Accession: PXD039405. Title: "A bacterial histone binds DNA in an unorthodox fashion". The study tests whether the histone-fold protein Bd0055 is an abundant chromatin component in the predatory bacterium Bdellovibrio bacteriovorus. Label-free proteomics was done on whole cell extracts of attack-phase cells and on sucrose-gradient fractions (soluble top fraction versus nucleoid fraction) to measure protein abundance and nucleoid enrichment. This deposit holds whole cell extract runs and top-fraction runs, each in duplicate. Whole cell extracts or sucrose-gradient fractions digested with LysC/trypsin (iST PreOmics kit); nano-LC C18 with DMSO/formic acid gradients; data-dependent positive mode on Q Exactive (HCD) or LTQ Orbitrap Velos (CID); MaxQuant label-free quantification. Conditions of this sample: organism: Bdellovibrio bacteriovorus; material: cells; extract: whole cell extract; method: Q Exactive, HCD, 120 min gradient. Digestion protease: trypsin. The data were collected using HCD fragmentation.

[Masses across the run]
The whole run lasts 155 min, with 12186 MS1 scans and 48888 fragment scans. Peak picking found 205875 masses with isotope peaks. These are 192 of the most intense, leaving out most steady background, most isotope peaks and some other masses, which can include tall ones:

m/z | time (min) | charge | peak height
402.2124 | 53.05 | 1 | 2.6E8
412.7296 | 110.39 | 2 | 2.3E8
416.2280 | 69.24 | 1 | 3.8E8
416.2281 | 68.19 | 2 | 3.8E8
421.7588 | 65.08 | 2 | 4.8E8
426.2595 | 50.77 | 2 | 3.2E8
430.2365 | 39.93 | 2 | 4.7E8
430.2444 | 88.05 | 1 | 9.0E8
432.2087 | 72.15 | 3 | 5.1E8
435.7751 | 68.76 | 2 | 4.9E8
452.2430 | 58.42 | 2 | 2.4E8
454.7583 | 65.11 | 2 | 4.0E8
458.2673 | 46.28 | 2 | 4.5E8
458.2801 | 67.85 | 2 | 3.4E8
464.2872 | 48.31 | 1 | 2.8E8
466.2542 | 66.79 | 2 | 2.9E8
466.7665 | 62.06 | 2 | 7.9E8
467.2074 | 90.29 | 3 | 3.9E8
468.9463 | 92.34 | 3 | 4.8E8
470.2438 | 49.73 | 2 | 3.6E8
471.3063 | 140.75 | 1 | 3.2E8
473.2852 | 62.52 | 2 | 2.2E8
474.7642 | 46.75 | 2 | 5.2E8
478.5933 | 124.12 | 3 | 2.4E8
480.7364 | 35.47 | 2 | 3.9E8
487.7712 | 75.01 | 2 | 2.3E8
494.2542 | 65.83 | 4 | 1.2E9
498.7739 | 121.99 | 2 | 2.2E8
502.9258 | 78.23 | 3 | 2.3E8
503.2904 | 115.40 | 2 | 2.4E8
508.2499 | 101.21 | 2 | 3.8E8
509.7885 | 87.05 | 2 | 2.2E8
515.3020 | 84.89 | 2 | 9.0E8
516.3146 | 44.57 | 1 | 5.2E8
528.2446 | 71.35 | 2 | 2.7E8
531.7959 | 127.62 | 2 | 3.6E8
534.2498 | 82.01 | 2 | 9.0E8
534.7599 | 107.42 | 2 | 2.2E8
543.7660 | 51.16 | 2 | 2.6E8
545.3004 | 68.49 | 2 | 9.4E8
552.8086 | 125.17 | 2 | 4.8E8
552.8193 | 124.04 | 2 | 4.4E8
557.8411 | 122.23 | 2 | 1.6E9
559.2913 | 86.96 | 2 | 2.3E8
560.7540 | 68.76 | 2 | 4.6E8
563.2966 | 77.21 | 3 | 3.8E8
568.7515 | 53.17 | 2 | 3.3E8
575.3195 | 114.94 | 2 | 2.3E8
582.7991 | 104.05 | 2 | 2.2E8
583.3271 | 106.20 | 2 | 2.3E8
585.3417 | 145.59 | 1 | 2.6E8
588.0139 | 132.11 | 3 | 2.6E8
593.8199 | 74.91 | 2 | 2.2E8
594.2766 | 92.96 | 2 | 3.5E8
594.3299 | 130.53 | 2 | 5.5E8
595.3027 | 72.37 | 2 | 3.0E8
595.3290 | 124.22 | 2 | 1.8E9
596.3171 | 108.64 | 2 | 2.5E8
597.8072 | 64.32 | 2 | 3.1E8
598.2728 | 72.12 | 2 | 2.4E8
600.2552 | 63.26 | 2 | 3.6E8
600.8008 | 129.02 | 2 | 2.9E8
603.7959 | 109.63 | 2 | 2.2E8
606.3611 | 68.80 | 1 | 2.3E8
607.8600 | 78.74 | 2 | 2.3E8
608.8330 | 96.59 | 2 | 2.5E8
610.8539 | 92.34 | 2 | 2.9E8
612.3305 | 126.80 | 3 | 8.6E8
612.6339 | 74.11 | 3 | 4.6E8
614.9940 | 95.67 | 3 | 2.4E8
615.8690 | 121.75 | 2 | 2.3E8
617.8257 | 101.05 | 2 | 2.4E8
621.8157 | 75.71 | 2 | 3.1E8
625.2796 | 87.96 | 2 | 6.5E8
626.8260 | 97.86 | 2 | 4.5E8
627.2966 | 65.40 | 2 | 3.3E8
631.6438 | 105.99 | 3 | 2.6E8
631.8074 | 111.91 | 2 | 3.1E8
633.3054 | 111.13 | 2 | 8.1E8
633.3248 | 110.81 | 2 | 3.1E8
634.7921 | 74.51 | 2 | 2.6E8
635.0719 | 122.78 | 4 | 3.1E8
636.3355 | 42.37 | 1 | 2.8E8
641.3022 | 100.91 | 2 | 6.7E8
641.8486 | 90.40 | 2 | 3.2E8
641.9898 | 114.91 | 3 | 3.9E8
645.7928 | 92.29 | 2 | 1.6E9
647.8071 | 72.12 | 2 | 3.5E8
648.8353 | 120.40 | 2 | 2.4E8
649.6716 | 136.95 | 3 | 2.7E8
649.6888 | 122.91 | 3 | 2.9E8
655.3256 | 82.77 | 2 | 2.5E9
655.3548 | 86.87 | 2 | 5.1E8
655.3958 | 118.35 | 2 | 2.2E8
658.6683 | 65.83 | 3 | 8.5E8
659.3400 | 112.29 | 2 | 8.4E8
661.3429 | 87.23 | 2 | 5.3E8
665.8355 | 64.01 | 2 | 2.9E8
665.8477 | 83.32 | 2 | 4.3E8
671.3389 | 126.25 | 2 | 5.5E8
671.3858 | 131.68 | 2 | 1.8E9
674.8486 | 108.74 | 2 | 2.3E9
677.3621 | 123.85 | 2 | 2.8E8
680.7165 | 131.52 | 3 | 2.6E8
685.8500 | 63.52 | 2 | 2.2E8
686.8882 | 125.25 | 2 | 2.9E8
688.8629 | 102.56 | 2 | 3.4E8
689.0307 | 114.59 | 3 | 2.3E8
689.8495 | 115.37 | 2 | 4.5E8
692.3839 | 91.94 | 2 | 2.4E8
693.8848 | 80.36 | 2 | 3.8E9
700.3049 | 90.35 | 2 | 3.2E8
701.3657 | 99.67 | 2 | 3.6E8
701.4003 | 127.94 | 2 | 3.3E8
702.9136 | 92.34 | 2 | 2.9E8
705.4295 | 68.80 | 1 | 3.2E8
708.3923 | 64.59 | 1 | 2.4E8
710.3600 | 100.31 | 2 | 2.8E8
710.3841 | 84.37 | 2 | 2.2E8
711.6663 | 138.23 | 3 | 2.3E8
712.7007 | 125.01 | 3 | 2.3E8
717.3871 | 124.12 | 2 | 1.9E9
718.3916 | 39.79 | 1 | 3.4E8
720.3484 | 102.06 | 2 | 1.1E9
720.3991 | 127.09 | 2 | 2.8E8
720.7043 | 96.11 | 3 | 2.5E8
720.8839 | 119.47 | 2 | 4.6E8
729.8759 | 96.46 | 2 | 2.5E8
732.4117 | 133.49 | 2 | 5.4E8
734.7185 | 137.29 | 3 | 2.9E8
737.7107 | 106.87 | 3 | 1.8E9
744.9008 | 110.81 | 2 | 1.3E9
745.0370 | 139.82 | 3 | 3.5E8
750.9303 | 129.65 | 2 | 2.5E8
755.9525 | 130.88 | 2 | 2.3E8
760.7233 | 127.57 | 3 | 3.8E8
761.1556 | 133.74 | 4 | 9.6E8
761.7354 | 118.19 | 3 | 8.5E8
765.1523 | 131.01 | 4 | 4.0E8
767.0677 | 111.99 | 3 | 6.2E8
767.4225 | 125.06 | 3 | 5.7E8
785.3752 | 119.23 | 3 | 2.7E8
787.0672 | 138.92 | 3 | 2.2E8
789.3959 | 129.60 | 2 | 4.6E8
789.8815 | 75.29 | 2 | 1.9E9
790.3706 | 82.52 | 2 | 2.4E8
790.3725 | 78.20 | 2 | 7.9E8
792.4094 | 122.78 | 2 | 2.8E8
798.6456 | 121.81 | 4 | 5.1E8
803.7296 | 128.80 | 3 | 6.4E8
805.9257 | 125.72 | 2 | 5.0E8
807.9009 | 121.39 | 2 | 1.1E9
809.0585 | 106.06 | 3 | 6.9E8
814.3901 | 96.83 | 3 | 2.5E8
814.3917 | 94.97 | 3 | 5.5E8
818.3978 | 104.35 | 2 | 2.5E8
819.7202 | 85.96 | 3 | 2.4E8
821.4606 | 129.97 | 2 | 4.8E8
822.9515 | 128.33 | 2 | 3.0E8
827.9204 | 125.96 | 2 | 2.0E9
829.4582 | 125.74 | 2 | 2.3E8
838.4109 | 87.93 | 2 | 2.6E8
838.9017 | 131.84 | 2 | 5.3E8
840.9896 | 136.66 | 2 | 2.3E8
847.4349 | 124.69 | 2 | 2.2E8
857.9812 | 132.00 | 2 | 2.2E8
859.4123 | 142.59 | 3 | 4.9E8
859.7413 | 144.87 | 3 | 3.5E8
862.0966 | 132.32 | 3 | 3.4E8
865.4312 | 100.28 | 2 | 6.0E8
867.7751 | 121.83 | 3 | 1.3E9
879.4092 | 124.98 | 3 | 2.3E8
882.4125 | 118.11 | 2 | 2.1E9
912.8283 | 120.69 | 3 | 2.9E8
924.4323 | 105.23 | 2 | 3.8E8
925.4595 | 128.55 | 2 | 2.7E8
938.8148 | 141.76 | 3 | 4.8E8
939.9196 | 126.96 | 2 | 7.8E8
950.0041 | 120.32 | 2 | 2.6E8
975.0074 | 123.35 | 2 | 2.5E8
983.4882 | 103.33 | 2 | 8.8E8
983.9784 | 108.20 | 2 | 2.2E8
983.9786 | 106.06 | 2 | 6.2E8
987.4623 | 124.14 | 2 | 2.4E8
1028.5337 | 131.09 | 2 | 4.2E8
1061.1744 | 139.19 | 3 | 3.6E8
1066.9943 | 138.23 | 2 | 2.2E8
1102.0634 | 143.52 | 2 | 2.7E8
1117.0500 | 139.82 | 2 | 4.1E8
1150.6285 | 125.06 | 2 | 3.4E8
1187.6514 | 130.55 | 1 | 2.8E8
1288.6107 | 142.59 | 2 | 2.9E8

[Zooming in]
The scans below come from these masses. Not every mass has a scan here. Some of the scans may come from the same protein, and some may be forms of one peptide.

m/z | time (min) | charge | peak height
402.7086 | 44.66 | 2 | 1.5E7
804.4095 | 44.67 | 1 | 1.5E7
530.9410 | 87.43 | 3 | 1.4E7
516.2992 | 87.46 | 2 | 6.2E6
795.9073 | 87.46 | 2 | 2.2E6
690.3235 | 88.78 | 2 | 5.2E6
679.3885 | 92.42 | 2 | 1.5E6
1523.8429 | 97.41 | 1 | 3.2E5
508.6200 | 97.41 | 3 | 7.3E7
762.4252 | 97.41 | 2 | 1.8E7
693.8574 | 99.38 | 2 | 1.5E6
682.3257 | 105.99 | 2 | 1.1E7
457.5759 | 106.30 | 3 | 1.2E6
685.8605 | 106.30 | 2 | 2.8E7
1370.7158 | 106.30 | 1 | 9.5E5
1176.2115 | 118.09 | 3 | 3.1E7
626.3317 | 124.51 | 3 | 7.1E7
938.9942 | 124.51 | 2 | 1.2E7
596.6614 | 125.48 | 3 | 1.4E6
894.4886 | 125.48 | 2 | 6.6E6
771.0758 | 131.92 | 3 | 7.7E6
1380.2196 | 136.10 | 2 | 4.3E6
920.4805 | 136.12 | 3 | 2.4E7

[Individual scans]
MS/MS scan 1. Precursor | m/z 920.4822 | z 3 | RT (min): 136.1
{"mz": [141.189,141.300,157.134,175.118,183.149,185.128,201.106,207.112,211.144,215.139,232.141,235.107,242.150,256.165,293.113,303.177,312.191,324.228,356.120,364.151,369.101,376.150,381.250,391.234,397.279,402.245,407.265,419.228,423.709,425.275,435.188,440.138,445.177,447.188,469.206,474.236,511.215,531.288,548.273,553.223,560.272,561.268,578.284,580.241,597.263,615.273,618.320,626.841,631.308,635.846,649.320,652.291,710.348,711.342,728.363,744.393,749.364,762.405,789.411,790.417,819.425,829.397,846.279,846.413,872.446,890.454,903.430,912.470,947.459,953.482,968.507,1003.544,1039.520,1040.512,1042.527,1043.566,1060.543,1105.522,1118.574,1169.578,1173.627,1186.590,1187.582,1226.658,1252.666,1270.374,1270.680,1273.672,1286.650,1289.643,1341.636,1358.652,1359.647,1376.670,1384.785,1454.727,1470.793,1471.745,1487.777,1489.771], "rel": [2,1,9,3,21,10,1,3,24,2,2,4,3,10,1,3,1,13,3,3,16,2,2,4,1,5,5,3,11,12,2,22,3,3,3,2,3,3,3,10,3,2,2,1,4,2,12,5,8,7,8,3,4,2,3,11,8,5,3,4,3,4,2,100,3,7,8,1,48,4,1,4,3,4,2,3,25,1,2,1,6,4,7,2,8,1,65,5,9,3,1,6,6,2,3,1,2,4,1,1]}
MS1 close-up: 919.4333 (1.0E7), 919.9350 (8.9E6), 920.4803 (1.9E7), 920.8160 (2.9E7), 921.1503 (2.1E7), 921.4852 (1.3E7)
Sequences that fit:
* AIAYETIQLDNGSLPLLTPMSEVAGR [0.99]
Annotated peaks: y1 175.12, y2 232.14, y3 303.18, y4 402.25, y5 531.29, y6 618.32, y7 749.36, y8 846.41, y8^2 423.71, y9 947.46, y9^2 474.24, y10 1060.54, y11 1173.63, y12 1270.68, y12^2 635.85, y14 1470.79, b2 185.13, b3 256.17, b4 419.23, b5 548.27, b6 649.32, b7 762.41, b8 890.45, b9 1003.54, b10 1118.57, b12 1289.64, b13 1376.67, y8-17 829.40, y10-18 1042.53, y12-18 1252.67, y12-18^2 626.84, b6-18 631.31, b7-18 744.39, b8-18 872.45, b13-18 1358.65, b13-17 1359.65, b14-18 1471.75, a2 157.13, a4 391.23, internal-LP-28 183.15, internal-AY-28 207.11, internal-LP 211.14, internal-TI 215.14, internal-AY 235.11, internal-IQ 242.15, internal-YE 293.11, internal-LTP 312.19, internal-LPL 324.23, internal-AYE 364.15, internal-PLLT 425.28, internal-PMSE 445.18, internal-MSEV 447.19

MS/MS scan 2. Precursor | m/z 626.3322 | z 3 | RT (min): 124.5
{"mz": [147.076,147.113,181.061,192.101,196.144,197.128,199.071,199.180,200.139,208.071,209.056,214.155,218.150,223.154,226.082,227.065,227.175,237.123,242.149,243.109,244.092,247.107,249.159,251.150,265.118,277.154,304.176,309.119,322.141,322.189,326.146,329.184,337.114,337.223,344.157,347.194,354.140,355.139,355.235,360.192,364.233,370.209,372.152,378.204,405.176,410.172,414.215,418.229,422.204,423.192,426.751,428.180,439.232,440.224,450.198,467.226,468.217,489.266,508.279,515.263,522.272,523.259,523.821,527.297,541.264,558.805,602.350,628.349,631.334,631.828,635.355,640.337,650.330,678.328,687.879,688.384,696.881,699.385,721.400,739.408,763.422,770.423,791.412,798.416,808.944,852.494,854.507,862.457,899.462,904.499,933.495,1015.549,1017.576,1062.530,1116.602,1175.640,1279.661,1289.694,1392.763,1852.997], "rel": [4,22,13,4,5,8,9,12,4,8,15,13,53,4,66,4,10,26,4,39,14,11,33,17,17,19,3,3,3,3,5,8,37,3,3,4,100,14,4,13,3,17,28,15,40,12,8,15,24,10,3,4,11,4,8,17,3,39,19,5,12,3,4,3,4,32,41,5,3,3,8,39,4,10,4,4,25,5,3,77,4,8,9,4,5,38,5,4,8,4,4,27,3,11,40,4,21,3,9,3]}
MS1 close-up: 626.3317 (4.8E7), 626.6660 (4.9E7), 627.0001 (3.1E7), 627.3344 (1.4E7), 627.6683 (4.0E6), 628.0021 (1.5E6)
Sequences that fit:
* ENQILYTYLHLAAEAK [0.99]
Annotated peaks: y1 147.11, y2 218.15, y3 347.19, y4 418.23, y5 489.27, y6 602.35, y7 739.41, y7^2 370.21, y8 852.49, y8^2 426.75, y9 1015.55, y9^2 508.28, y10 1116.60, y10^2 558.81, y11 1279.66, y11^2 640.34, y12 1392.76, y12^2 696.88, b2 244.09, b3 372.15, y2-18 200.14, y3-18 329.18, y7-18 721.40, y11-18^2 631.33, y11-17^2 631.83, y12-18^2 687.88, y14-17^2 808.94, b2-18 226.08, b2-17 227.07, b3-18 354.14, b4-18 467.23, a3 344.16, internal-IL-28 199.18, internal-QI-28 214.16, internal-LH-28 223.15, internal-IL 227.18, internal-YT-28 237.12, internal-QI 242.15, internal-NQ 243.11, internal-YT-18 247.11, internal-LY-28 249.16, internal-LH 251.15, internal-YT 265.12, internal-LY 277.15, internal-HLA 322.19, internal-QIL 355.24, internal-LYT-18 360.19, internal-LHL 364.23, internal-LYT 378.20, internal-YTY-18 410.17, internal-YLH 414.22, internal-YTY 428.18, internal-TYLH 515.26, internal-YLHL 527.30, internal-LYTY 541.26, y12-18^2 M+1 688.38

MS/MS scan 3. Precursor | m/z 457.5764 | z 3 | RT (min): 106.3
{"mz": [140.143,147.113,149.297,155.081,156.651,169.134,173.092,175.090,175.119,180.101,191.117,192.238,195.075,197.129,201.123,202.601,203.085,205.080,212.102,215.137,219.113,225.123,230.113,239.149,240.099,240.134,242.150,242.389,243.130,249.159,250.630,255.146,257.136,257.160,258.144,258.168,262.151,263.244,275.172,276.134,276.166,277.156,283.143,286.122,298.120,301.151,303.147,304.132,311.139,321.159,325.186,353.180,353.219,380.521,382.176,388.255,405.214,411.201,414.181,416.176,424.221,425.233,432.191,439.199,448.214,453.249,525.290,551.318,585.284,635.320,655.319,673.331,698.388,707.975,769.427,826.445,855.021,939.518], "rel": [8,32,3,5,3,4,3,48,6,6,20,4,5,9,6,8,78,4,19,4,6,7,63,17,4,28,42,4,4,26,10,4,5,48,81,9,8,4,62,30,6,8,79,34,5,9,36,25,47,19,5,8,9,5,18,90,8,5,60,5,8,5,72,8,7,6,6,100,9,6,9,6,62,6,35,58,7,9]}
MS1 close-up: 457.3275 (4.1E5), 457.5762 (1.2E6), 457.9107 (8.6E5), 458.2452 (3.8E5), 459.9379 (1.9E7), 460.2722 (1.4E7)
Sequences that fit:
* MATQIGAFYLQK [0.99]
Annotated peaks: y1 147.11, y2 275.17, y3 388.26, y4 551.32, y4^2 276.17, y5 698.39, y6 769.43, y7 826.45, b2 203.09, b3 304.13, b4 432.19, b7 673.33, y2-18 257.16, y2-17 258.14, y7-17^2 405.21, b3-18 286.12, b4-18 414.18, b7-18 655.32, a2 175.09, a3 276.13, internal-AT-18 155.08, internal-AT 173.09, internal-AF-28 191.12, internal-TQ-18 212.10, internal-AF 219.11, internal-TQ 230.11, internal-QI 242.15, internal-YL-28 249.16, internal-YL 277.16, internal-FY-28 283.14, internal-ATQ 301.15, internal-FY 311.14, internal-AFY 382.18, internal-FYL 424.22, internal-GAFY 439.20

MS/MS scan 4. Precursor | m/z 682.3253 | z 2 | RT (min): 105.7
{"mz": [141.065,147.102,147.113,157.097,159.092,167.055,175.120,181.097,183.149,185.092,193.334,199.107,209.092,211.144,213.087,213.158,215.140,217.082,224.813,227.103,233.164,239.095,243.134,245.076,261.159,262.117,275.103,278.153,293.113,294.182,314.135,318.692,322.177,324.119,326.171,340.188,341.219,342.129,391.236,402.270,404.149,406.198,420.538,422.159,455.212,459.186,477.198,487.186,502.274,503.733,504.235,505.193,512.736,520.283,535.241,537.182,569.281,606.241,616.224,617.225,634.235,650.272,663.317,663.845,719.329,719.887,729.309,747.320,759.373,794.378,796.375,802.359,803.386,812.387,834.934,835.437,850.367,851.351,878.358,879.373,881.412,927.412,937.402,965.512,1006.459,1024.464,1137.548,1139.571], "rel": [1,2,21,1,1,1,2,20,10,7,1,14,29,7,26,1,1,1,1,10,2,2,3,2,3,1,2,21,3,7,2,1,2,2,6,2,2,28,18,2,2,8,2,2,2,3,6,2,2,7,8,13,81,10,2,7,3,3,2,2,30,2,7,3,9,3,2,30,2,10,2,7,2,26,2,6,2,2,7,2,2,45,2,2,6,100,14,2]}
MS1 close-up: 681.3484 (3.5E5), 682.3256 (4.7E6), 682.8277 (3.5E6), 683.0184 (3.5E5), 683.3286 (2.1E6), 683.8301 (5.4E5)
Sequences that fit:
* EPLPDEYELMK [0.99]
Annotated peaks: y1 147.11, y2 278.15, y3 391.24, y4 520.28, y6 812.39, y7 927.41, y8 1024.46, y8^2 512.74, y9 1137.55, y9^2 569.28, b2 227.10, b3 340.19, y4-18 502.27, y6-18 794.38, y8-18 1006.46, y8-18^2 503.73, b2-18 209.09, b3-18 322.18, a2 199.11, internal-PL-28 183.15, internal-PD-28 185.09, internal-PL 211.14, internal-PD 213.09, internal-EL-28 215.14, internal-DE-28 217.08, internal-EL 243.13, internal-DE 245.08, internal-EY-18 275.10, internal-EY 293.11, internal-PDE-18 324.12, internal-LPD 326.17, internal-PDE 342.13, internal-YEL 406.20, internal-EYE 422.16, internal-LPDE 455.21, internal-PDEY 505.19, internal-EYEL 535.24, internal-DEYE 537.18, internal-PDEYE 634.24, internal-PDEYEL 747.32, y8-18^2 M+1 504.24

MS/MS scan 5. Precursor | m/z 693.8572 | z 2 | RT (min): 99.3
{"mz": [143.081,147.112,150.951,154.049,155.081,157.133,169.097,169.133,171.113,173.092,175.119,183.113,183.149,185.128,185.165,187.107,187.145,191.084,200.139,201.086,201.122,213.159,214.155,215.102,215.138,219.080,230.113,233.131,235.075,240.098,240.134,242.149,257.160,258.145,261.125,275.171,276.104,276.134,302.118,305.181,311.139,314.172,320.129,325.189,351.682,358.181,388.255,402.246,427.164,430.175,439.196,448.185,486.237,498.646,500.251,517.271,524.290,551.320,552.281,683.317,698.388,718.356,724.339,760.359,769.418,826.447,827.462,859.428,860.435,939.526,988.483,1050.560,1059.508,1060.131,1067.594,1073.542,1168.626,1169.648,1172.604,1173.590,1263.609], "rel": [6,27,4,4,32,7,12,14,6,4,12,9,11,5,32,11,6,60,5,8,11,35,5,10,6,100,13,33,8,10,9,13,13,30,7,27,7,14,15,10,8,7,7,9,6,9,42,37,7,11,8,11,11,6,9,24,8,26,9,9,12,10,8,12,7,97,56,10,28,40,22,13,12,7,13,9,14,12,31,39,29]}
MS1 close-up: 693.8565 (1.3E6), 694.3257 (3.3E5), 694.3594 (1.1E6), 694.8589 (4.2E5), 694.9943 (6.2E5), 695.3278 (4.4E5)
Compared with scan 3, this peptide measures about 15.99 Da heavier. Shared peaks include that scan's y1, y2, y3, y4, y5, y6 and y7. Shifted by that mass: that scan's b2 to 219.08, b3 to 320.13, b4 to 448.19.
Sequences that fit:
* M[+15.9949]ATQIGAFYLQK [0.99]
Annotated peaks: y1 147.11, y2 275.17, y3 388.26, y4 551.32, y5 698.39, y6 769.42, y7 826.45, y8 939.53, y9 1067.59, y10 1168.63, b2 219.08, b3 320.13, b4 448.19, y2-18 257.16, y2-17 258.15, y9-17 1050.56, b2-64 155.08, b3-18 302.12, b4-18 430.18, a2 191.08, internal-IGA 242.15, internal-GAF 276.13, internal-GAFY 439.20, internal-FYLQ 552.28

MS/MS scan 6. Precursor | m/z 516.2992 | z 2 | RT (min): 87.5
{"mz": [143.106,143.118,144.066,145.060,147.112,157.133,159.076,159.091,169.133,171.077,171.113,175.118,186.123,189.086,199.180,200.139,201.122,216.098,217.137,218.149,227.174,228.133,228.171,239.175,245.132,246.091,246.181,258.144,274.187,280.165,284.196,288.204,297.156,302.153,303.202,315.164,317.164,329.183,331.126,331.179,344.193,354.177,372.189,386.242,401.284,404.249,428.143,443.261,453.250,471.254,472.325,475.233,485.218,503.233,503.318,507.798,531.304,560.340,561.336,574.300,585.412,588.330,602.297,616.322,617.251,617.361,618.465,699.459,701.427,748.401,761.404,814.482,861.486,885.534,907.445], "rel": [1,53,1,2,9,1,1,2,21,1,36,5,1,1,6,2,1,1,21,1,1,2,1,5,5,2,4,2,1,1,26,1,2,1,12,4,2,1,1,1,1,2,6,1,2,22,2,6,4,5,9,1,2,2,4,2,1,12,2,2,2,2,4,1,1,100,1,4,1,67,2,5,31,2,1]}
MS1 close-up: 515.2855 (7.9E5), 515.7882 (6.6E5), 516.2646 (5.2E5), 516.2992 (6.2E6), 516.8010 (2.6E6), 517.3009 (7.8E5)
Sequences that fit:
* GILMGGVTGVK [0.99]
Annotated peaks: y1 147.11, y2 246.18, y3 303.20, y4 404.25, y5 503.32, y6 560.34, y7 617.36, y8 748.40, y9 861.49, b2 171.11, b3 284.20, y2-18 228.17, y4-18 386.24, a2 143.12, internal-TG 159.08, internal-IL-28 199.18, internal-VT 201.12, internal-LM-28 217.14, internal-IL 227.17, internal-LM 245.13, internal-MGG 246.09, internal-GVT 258.14, internal-LMG 302.15, internal-GGVT 315.16

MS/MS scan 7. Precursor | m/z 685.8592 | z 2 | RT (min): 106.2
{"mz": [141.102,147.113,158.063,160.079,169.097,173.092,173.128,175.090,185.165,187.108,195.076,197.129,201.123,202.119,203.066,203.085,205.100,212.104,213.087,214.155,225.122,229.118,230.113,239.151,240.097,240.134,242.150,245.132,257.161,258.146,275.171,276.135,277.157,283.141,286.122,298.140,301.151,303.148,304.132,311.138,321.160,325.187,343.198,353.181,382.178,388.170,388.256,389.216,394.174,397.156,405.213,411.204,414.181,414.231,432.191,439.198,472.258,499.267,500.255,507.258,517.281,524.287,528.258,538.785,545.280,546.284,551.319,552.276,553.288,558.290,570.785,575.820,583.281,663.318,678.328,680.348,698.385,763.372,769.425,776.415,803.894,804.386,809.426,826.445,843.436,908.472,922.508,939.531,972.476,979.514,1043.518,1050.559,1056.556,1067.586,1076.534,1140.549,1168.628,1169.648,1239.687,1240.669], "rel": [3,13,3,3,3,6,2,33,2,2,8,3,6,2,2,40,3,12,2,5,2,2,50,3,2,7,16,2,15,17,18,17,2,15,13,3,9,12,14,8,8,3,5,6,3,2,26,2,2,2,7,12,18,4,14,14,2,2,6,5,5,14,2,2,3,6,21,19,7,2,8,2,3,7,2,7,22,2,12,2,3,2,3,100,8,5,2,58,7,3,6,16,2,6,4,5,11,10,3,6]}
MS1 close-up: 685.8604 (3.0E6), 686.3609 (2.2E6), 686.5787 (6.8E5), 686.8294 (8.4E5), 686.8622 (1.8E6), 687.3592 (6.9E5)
The same neutral mass as scan 3, at another charge and at about the same time. Shared peaks include that scan's b4, y1, y2, y3, y4, y5, y6 and y7.
Sequences that fit:
* MATQIGAFYLQK [0.99]
Annotated peaks: y1 147.11, y2 275.17, y3 388.26, y4 551.32, y5 698.39, y6 769.43, y7 826.45, y8 939.53, y9 1067.59, y10 1168.63, b2 203.09, b3 304.13, b4 432.19, b5 545.28, y2-18 257.16, y2-17 258.15, y7-17 809.43, y7-17^2 405.21, y8-17 922.51, y9-17 1050.56, y10-18^2 575.82, b3-18 286.12, b4-18 414.18, a2 175.09, a3 276.14, a5 517.28, internal-AT 173.09, internal-TQ-28 202.12, internal-TQ-18 212.10, internal-QI-28 214.16, internal-TQ 230.11, internal-QI 242.15, internal-ATQ-18 283.14, internal-ATQ 301.15, internal-FY 311.14, internal-TQI-18 325.19, internal-TQI 343.20, internal-AFY 382.18, internal-IGAF 389.22, internal-ATQI 414.23, internal-GAFY 439.20

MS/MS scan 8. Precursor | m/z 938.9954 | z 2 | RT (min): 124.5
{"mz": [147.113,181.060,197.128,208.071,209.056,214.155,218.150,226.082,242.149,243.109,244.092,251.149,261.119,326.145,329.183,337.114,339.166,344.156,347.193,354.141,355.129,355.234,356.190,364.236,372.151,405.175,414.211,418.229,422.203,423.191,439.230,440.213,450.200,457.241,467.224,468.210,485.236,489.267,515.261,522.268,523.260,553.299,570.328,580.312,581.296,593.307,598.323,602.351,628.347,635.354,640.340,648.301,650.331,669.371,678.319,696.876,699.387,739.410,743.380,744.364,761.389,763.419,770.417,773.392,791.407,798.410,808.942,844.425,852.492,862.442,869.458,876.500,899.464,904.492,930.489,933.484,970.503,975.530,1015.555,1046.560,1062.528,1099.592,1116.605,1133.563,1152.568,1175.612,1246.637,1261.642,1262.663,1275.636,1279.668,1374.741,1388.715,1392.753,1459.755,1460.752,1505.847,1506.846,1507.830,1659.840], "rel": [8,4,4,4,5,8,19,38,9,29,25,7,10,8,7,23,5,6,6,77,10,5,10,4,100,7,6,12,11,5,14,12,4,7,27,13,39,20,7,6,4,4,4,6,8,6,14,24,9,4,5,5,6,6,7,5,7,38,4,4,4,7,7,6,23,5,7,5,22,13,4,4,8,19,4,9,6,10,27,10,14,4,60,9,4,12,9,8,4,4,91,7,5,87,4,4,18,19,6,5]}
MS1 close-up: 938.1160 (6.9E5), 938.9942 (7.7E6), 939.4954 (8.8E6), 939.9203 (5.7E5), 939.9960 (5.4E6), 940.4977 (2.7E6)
The same neutral mass as scan 2, at another charge and at about the same time. Shared peaks include that scan's y7, y8, y9, y10, y11, y11^2, y12 and y12^2.
Sequences that fit:
* ENQILYTYLHLAAEAK [0.99]
Annotated peaks: y1 147.11, y2 218.15, y3 347.19, y4 418.23, y5 489.27, y6 602.35, y7 739.41, y8 852.49, y9 1015.56, y10 1116.61, y11 1279.67, y11^2 640.34, y12 1392.75, y12^2 696.88, y13 1505.85, b2 244.09, b3 372.15, b4 485.24, b5 598.32, b6 761.39, b10 1275.64, b11 1388.72, b12 1459.76, b14 1659.84, y3-18 329.18, y12-18 1374.74, y14-17^2 808.94, b2-18 226.08, b3-18 354.14, b4-18 467.22, b4-17 468.21, b5-18 580.31, b5-17 581.30, b7-18 844.43, a3 344.16, a4 457.24, a5 570.33, precursor-17^2 930.49, internal-QI-28 214.16, internal-QI 242.15, internal-NQ 243.11, internal-LH 251.15, internal-QIL 355.23, internal-NQI 356.19, internal-LHL 364.24, internal-YLH 414.21, internal-TYLH 515.26, b12 M+1 1460.75, y13 M+1 1506.85

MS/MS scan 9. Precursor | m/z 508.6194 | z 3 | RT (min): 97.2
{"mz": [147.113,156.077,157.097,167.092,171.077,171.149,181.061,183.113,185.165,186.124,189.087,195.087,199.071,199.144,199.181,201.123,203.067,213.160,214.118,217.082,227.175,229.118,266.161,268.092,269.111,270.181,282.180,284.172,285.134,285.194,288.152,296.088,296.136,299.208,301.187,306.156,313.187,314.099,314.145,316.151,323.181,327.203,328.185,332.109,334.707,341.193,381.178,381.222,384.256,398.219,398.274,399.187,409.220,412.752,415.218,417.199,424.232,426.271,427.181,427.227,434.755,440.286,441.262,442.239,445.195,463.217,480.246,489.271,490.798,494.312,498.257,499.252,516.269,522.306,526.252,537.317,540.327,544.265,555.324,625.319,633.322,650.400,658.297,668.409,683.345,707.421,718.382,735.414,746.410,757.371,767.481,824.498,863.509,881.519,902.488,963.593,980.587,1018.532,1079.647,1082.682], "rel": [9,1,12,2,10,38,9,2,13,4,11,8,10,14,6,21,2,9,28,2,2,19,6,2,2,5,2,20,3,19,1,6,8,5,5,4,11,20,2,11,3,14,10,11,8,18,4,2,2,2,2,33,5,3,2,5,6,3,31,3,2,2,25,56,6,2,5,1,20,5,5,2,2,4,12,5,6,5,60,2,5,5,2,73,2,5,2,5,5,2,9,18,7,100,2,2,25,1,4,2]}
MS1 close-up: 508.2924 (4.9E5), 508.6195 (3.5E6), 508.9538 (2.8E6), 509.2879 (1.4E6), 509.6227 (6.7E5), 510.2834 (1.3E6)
Sequences that fit:
* ESDLVVGGVLITGHK [0.99]
Annotated peaks: y1 147.11, y2 284.17, y3 341.19, y4 442.24, y5 555.32, y6 668.41, y6^2 334.71, y7 767.48, y8 824.50, y8^2 412.75, y9 881.52, y9^2 441.26, y10 980.59, y10^2 490.80, y11 1079.65, y11^2 540.33, b2 217.08, b3 332.11, b4 445.20, b5 544.27, b8 757.37, y2-18 266.16, y3-18 323.18, y4-18 424.23, y5-18 537.32, y6-18 650.40, y9-18 863.51, b2-18 199.07, b3-18 314.10, b4-18 427.18, b5-18 526.25, b6-18 625.32, a2 189.09, a4 417.20, a5 516.27, internal-VG 157.10, internal-GH-28 167.09, internal-VV-28 171.15, internal-LV-28 185.17, internal-GH 195.09, internal-VV 199.14, internal-LI-28 199.18, internal-DL-28 201.12, internal-SD 203.07, internal-LV 213.16, internal-VGG 214.12, internal-LI 227.18, internal-DL 229.12, internal-GVL 270.18, internal-TGH 296.14, internal-VVGG 313.19, internal-SDL 316.15, internal-GGVL 327.20, internal-DLV 328.19, internal-ITGH 409.22, internal-SDLV 415.22

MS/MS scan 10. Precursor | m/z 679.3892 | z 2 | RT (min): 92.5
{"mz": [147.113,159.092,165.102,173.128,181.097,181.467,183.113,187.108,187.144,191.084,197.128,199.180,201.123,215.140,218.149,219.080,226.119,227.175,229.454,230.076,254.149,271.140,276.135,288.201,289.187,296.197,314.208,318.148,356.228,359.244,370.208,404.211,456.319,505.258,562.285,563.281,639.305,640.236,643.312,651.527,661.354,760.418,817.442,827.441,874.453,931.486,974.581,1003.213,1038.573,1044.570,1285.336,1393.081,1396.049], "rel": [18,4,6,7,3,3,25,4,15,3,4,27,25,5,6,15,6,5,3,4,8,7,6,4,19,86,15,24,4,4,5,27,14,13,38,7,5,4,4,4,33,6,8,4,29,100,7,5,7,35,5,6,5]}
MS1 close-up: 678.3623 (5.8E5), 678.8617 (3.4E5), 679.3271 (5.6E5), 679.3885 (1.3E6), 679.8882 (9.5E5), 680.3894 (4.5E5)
Sequences that fit:
* VTIIGGGVVGTN[+0.9840]AAK [0.99]
Annotated peaks: y1 147.11, y2 218.15, y3 289.19, y4 404.21, y5 505.26, y6 562.29, y7 661.35, y8 760.42, y9 817.44, y10 874.45, y11 931.49, y12 1044.57, b2 201.12, b3 314.21, b2-18 183.11, b3-18 296.20, a2 173.13, internal-TI-28 187.14, internal-TI-18 197.13, internal-II-28 199.18, internal-TI 215.14, internal-II 227.18, internal-GGGV 271.14

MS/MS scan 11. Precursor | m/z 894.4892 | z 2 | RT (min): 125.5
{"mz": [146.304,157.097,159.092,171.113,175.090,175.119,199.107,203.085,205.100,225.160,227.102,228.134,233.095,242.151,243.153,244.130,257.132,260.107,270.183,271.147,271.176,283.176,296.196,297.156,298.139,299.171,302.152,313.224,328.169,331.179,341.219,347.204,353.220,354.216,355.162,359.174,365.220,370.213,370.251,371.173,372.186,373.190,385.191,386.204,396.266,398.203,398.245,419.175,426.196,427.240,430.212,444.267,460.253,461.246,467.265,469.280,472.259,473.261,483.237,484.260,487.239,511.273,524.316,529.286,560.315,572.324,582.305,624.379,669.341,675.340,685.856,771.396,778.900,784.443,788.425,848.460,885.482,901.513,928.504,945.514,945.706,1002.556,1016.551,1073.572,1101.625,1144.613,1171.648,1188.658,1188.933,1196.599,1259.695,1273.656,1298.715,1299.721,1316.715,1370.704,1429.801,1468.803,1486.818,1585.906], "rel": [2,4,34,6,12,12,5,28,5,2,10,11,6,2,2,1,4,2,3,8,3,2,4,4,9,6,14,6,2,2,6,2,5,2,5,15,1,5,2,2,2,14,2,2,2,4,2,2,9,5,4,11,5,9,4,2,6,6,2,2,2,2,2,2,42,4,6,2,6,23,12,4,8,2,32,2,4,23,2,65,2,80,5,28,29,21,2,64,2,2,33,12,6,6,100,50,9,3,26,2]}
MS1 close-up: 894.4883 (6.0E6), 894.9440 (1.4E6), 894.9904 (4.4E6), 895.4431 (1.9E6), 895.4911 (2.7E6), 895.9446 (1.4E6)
Sequences that fit:
* MAVGLGASVTILDVNTAR [0.99]
Annotated peaks: y1 175.12, y3 347.20, y4 461.25, y5 560.32, y6 675.34, y7 788.43, y8 901.51, y9 1002.56, y10 1101.63, y11 1188.66, y12 1259.70, y13 1316.72, y14 1429.80, y15 1486.82, b2 203.09, b3 302.15, b4 359.17, b5 472.26, y7-17 771.40, y13-18 1298.72, y15-18 1468.80, y16-18^2 784.44, b6-18 511.27, b7-18 582.31, b8-18 669.34, a2 175.09, a4 331.18, a5 444.27, precursor-18^2 885.48, internal-VG 157.10, internal-AV 171.11, internal-AVG 228.13, internal-LGA 242.15, internal-VGL 270.18, internal-GLGA 299.17, internal-AVGL 341.22, internal-VNTA 386.20, y13-18 M+1 1299.72
Likely co-fragmented peptide: TMWPEAGAPGAFIAVDR [z=2] - b2 233.10, b3 419.18, y4 460.25, y8 848.46, y9 945.51, y10 1016.55, y11 1073.57, y12 1144.61, y13 1273.66, y14 1370.70

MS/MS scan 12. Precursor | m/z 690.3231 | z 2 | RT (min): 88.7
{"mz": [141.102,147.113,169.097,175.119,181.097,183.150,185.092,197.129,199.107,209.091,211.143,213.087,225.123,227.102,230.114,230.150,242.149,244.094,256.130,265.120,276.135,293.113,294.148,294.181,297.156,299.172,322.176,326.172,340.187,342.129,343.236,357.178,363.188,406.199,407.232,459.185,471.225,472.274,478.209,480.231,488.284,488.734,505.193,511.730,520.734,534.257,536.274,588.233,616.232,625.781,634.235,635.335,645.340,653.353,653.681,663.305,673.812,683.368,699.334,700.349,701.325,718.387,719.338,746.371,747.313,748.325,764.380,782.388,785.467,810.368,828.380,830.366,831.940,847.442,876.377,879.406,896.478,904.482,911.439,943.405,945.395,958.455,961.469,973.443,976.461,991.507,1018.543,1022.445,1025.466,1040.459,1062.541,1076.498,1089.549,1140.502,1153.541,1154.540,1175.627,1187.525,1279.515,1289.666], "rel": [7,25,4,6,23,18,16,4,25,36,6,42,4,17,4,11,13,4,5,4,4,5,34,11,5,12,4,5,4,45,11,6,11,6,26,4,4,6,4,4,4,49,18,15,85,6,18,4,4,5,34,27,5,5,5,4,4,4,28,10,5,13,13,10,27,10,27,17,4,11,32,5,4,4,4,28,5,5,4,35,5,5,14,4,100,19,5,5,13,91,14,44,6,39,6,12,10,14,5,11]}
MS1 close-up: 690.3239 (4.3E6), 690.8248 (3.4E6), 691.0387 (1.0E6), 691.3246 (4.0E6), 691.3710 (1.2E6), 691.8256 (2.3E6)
Compared with scan 4, this peptide measures about 16.00 Da heavier. The peaks in common include scan 4's b2, b3 and y1. Moved by the same mass: scan 4's y2 to 294.15, y3 to 407.23, y4 to 536.27, y6 to 828.38, y7 to 943.41.
Sequences that fit:
* EPLPDEYELM[+15.9949]K [0.99]
Annotated peaks: y1 147.11, y2 294.15, y3 407.23, y4 536.27, y5 699.33, y6 828.38, y7 943.41, y8 1040.46, y8^2 520.73, y9 1153.54, b2 227.10, b3 340.19, y2-64 230.15, y2-18 276.14, y3-64 343.24, y4-64 472.27, y5-64 635.34, y6-64 764.38, y6-18 810.37, y7-64 879.41, y8-64 976.46, y8-18 1022.45, y8-64^2 488.73, y8-18^2 511.73, y9-64 1089.55, b2-18 209.09, b3-18 322.18, b5-18 534.26, a2 199.11, internal-LPD 326.17, internal-PDE 342.13, internal-YEL 406.20, internal-PDEY 505.19, internal-PDEYE 634.24

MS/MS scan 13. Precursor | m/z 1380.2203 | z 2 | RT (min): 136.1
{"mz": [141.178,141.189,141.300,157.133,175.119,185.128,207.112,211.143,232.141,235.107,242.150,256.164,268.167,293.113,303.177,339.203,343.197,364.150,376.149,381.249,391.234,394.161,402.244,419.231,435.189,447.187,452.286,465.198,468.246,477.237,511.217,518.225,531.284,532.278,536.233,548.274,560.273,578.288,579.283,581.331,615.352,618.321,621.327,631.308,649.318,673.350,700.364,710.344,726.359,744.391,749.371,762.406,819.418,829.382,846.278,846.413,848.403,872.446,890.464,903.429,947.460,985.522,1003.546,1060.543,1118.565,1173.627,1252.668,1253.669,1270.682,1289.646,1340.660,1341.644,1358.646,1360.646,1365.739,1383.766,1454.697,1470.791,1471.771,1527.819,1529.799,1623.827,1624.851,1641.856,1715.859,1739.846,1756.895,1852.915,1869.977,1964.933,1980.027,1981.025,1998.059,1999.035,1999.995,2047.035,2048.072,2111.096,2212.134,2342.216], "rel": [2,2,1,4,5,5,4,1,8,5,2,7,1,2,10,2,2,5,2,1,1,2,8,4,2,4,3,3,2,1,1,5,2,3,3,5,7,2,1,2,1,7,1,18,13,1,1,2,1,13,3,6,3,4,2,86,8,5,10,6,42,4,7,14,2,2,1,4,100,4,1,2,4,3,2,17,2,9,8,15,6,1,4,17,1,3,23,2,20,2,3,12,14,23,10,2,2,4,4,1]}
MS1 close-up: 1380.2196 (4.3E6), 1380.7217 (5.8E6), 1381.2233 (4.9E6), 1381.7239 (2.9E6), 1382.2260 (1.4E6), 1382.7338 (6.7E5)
The same neutral mass as scan 1, at another charge and at about the same time. The peaks in common include scan 1's y6, y7, y8, y9, y10, y11, y12 and y14.
Sequences that fit:
* AIAYETIQLDNGSLPLLTPMSEVAGR [0.99]
Annotated peaks: y1 175.12, y2 232.14, y3 303.18, y4 402.24, y5 531.28, y6 618.32, y7 749.37, y8 846.41, y9 947.46, y10 1060.54, y11 1173.63, y12 1270.68, y13 1383.77, y14 1470.79, y15 1527.82, y16 1641.86, y17 1756.90, y18 1869.98, y19 1998.06, y20 2111.10, y21 2212.13, b2 185.13, b3 256.16, b4 419.23, b5 548.27, b6 649.32, b7 762.41, b8 890.46, b9 1003.55, b10 1118.57, b12 1289.65, y8-17 829.38, y12-18 1252.67, y12-17 1253.67, y13-18 1365.74, y16-18 1623.83, y16-17 1624.85, y17-17 1739.85, y18-17 1852.92, y19-18 1980.03, y19-17 1981.03, b6-18 631.31, b7-18 744.39, b8-18 872.45, b9-18 985.52, b13-18 1358.65, a2 157.13, a4 391.23, a6 621.33, internal-AY-28 207.11, internal-LP 211.14, internal-AY 235.11, internal-IQ 242.15, internal-YE 293.11, internal-TIQ 343.20, internal-AYE 364.15, internal-YET-18 376.15, internal-YET 394.16, internal-AYET 465.20, internal-IAYE 477.24

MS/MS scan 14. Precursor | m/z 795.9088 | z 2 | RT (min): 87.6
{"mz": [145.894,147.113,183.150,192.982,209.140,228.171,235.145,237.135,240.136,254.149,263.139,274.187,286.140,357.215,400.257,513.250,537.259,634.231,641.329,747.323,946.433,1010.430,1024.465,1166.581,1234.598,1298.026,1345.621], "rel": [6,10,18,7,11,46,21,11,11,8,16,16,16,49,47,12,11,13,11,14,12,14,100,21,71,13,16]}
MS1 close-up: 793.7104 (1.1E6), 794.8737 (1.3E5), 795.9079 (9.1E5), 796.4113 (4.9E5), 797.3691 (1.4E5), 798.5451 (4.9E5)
Sequences that fit:
* VKEPLPDEYELMK [0.90]
Annotated peaks: y1 147.11, y8 1024.47, y10 1234.60, b2 228.17, b3 357.22, internal-PDEYE 634.23, internal-PDEYEL 747.32

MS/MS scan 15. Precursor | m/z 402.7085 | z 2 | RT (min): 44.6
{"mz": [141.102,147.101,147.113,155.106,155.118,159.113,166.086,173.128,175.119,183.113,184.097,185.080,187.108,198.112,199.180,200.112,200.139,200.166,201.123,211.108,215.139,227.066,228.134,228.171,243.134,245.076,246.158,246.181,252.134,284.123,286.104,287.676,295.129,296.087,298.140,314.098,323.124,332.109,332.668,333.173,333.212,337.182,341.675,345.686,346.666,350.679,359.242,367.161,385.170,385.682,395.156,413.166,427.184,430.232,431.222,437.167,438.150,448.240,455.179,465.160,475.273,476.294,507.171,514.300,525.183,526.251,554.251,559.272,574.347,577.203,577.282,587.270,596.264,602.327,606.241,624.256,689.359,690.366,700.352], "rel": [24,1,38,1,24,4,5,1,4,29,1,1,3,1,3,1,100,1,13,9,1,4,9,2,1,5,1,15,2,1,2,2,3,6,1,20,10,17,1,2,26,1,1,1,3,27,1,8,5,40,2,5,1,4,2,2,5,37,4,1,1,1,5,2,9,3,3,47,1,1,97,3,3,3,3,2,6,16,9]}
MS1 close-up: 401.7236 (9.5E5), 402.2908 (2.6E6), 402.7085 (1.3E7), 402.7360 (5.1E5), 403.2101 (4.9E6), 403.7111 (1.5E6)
Sequences that fit:
* NIEDSVK [0.99]
Annotated peaks: y1 147.11, y2 246.18, y3 333.21, y4 448.24, y5 577.28, y6 690.37, y6^2 345.69, b2 228.13, y2-18 228.17, y4-18 430.23, y5-18 559.27, b2-17 211.11, b4-17 455.18, a2 200.14, internal-SV-28 159.11, internal-SV 187.11, internal-IE-28 215.14, internal-ED-18 227.07, internal-IE 243.13, internal-ED 245.08, internal-EDS-18 314.10, internal-EDS 332.11

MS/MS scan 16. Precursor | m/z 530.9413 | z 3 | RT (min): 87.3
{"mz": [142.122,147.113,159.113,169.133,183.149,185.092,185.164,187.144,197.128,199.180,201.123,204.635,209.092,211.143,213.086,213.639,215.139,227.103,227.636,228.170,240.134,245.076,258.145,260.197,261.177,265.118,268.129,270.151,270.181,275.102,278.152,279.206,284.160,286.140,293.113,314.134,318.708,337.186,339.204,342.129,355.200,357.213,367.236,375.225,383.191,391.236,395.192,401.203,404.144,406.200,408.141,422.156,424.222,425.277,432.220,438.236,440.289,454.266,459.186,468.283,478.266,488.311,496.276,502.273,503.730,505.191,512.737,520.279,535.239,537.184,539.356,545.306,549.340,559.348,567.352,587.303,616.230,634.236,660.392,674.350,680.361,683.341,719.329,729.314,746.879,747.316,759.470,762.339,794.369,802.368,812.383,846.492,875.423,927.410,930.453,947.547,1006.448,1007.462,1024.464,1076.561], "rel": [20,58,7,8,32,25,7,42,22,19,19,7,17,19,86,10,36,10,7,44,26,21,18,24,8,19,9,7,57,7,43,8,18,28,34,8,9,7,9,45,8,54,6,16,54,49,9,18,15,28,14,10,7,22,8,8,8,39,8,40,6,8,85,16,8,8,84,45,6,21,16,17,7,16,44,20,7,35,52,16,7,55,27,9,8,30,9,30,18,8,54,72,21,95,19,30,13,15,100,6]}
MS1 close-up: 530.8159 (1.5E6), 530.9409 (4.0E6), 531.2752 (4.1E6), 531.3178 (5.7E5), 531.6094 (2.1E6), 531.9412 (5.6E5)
Same neutral mass as scan 14, at another charge and at about the same time. Recurring here: scan 14's b2, b3, y1 and y8.
Sequences that fit:
* VKEPLPDEYELMK [0.99]
Annotated peaks: y1 147.11, y2 278.15, y3 391.24, y4 520.28, y5 683.34, y6 812.38, y7 927.41, y8 1024.46, y8^2 512.74, b2 228.17, b3 357.21, b4 454.27, b4^2 227.64, b5 567.35, y4-18 502.27, y6-18 794.37, y8-18 1006.45, y8-18^2 503.73, b2-17 211.14, b3-18 339.20, b5-18 549.34, a5 539.36, internal-KEP-18 337.19, internal-PDE 342.13, internal-KEP 355.20, internal-EYE-18 404.14, internal-YEL 406.20, internal-DEY 408.14, internal-EYE 422.16, internal-KEPL 468.28, internal-PDEY 505.19, internal-EYEL 535.24, internal-DEYE 537.18, internal-PDEYE 634.24, internal-PDEYEL 747.32

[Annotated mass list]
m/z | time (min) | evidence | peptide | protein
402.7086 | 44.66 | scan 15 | NIEDSVK | alaDH
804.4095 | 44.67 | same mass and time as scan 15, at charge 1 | NIEDSVK | alaDH
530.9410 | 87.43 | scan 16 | VKEPLPDEYELMK | alaDH
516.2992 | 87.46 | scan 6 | GILMGGVTGVK | alaDH
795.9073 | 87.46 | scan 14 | VKEPLPDEYELMK | alaDH
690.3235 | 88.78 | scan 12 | EPLPDEYELM[+15.9949]K | alaDH
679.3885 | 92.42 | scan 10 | VTIIGGGVVGTN[+0.9840]AAK | alaDH
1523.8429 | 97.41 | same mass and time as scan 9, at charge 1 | ESDLVVGGVLITGHK | alaDH
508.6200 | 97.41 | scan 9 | ESDLVVGGVLITGHK | alaDH
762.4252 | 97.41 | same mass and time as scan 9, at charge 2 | ESDLVVGGVLITGHK | alaDH
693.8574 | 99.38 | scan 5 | M[+15.9949]ATQIGAFYLQK | alaDH
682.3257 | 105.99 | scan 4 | EPLPDEYELMK | alaDH
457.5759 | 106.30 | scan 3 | MATQIGAFYLQK | alaDH
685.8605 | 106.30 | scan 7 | MATQIGAFYLQK | alaDH
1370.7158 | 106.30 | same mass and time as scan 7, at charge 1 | MATQIGAFYLQK | alaDH
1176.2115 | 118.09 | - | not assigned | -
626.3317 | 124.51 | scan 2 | ENQILYTYLHLAAEAK | alaDH
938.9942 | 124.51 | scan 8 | ENQILYTYLHLAAEAK | alaDH
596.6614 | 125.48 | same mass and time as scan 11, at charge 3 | MAVGLGASVTILDVNTAR | alaDH
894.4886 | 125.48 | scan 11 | MAVGLGASVTILDVNTAR | alaDH
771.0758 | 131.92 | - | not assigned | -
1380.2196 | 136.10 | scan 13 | AIAYETIQLDNGSLPLLTPMSEVAGR | alaDH
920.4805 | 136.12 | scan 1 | AIAYETIQLDNGSLPLLTPMSEVAGR | alaDH

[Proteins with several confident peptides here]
- Scans 1, 2, 3, 4, 5, 6, 7, 8, 9, 10, 11, 12, 13, 14, 15 and 16: 10 peptides of Alanine dehydrogenase (alaDH, Q6MKC3). These scans cover residues 74-102, 114-151, 157-167, 171-203 and 224-245 of its 368 residues.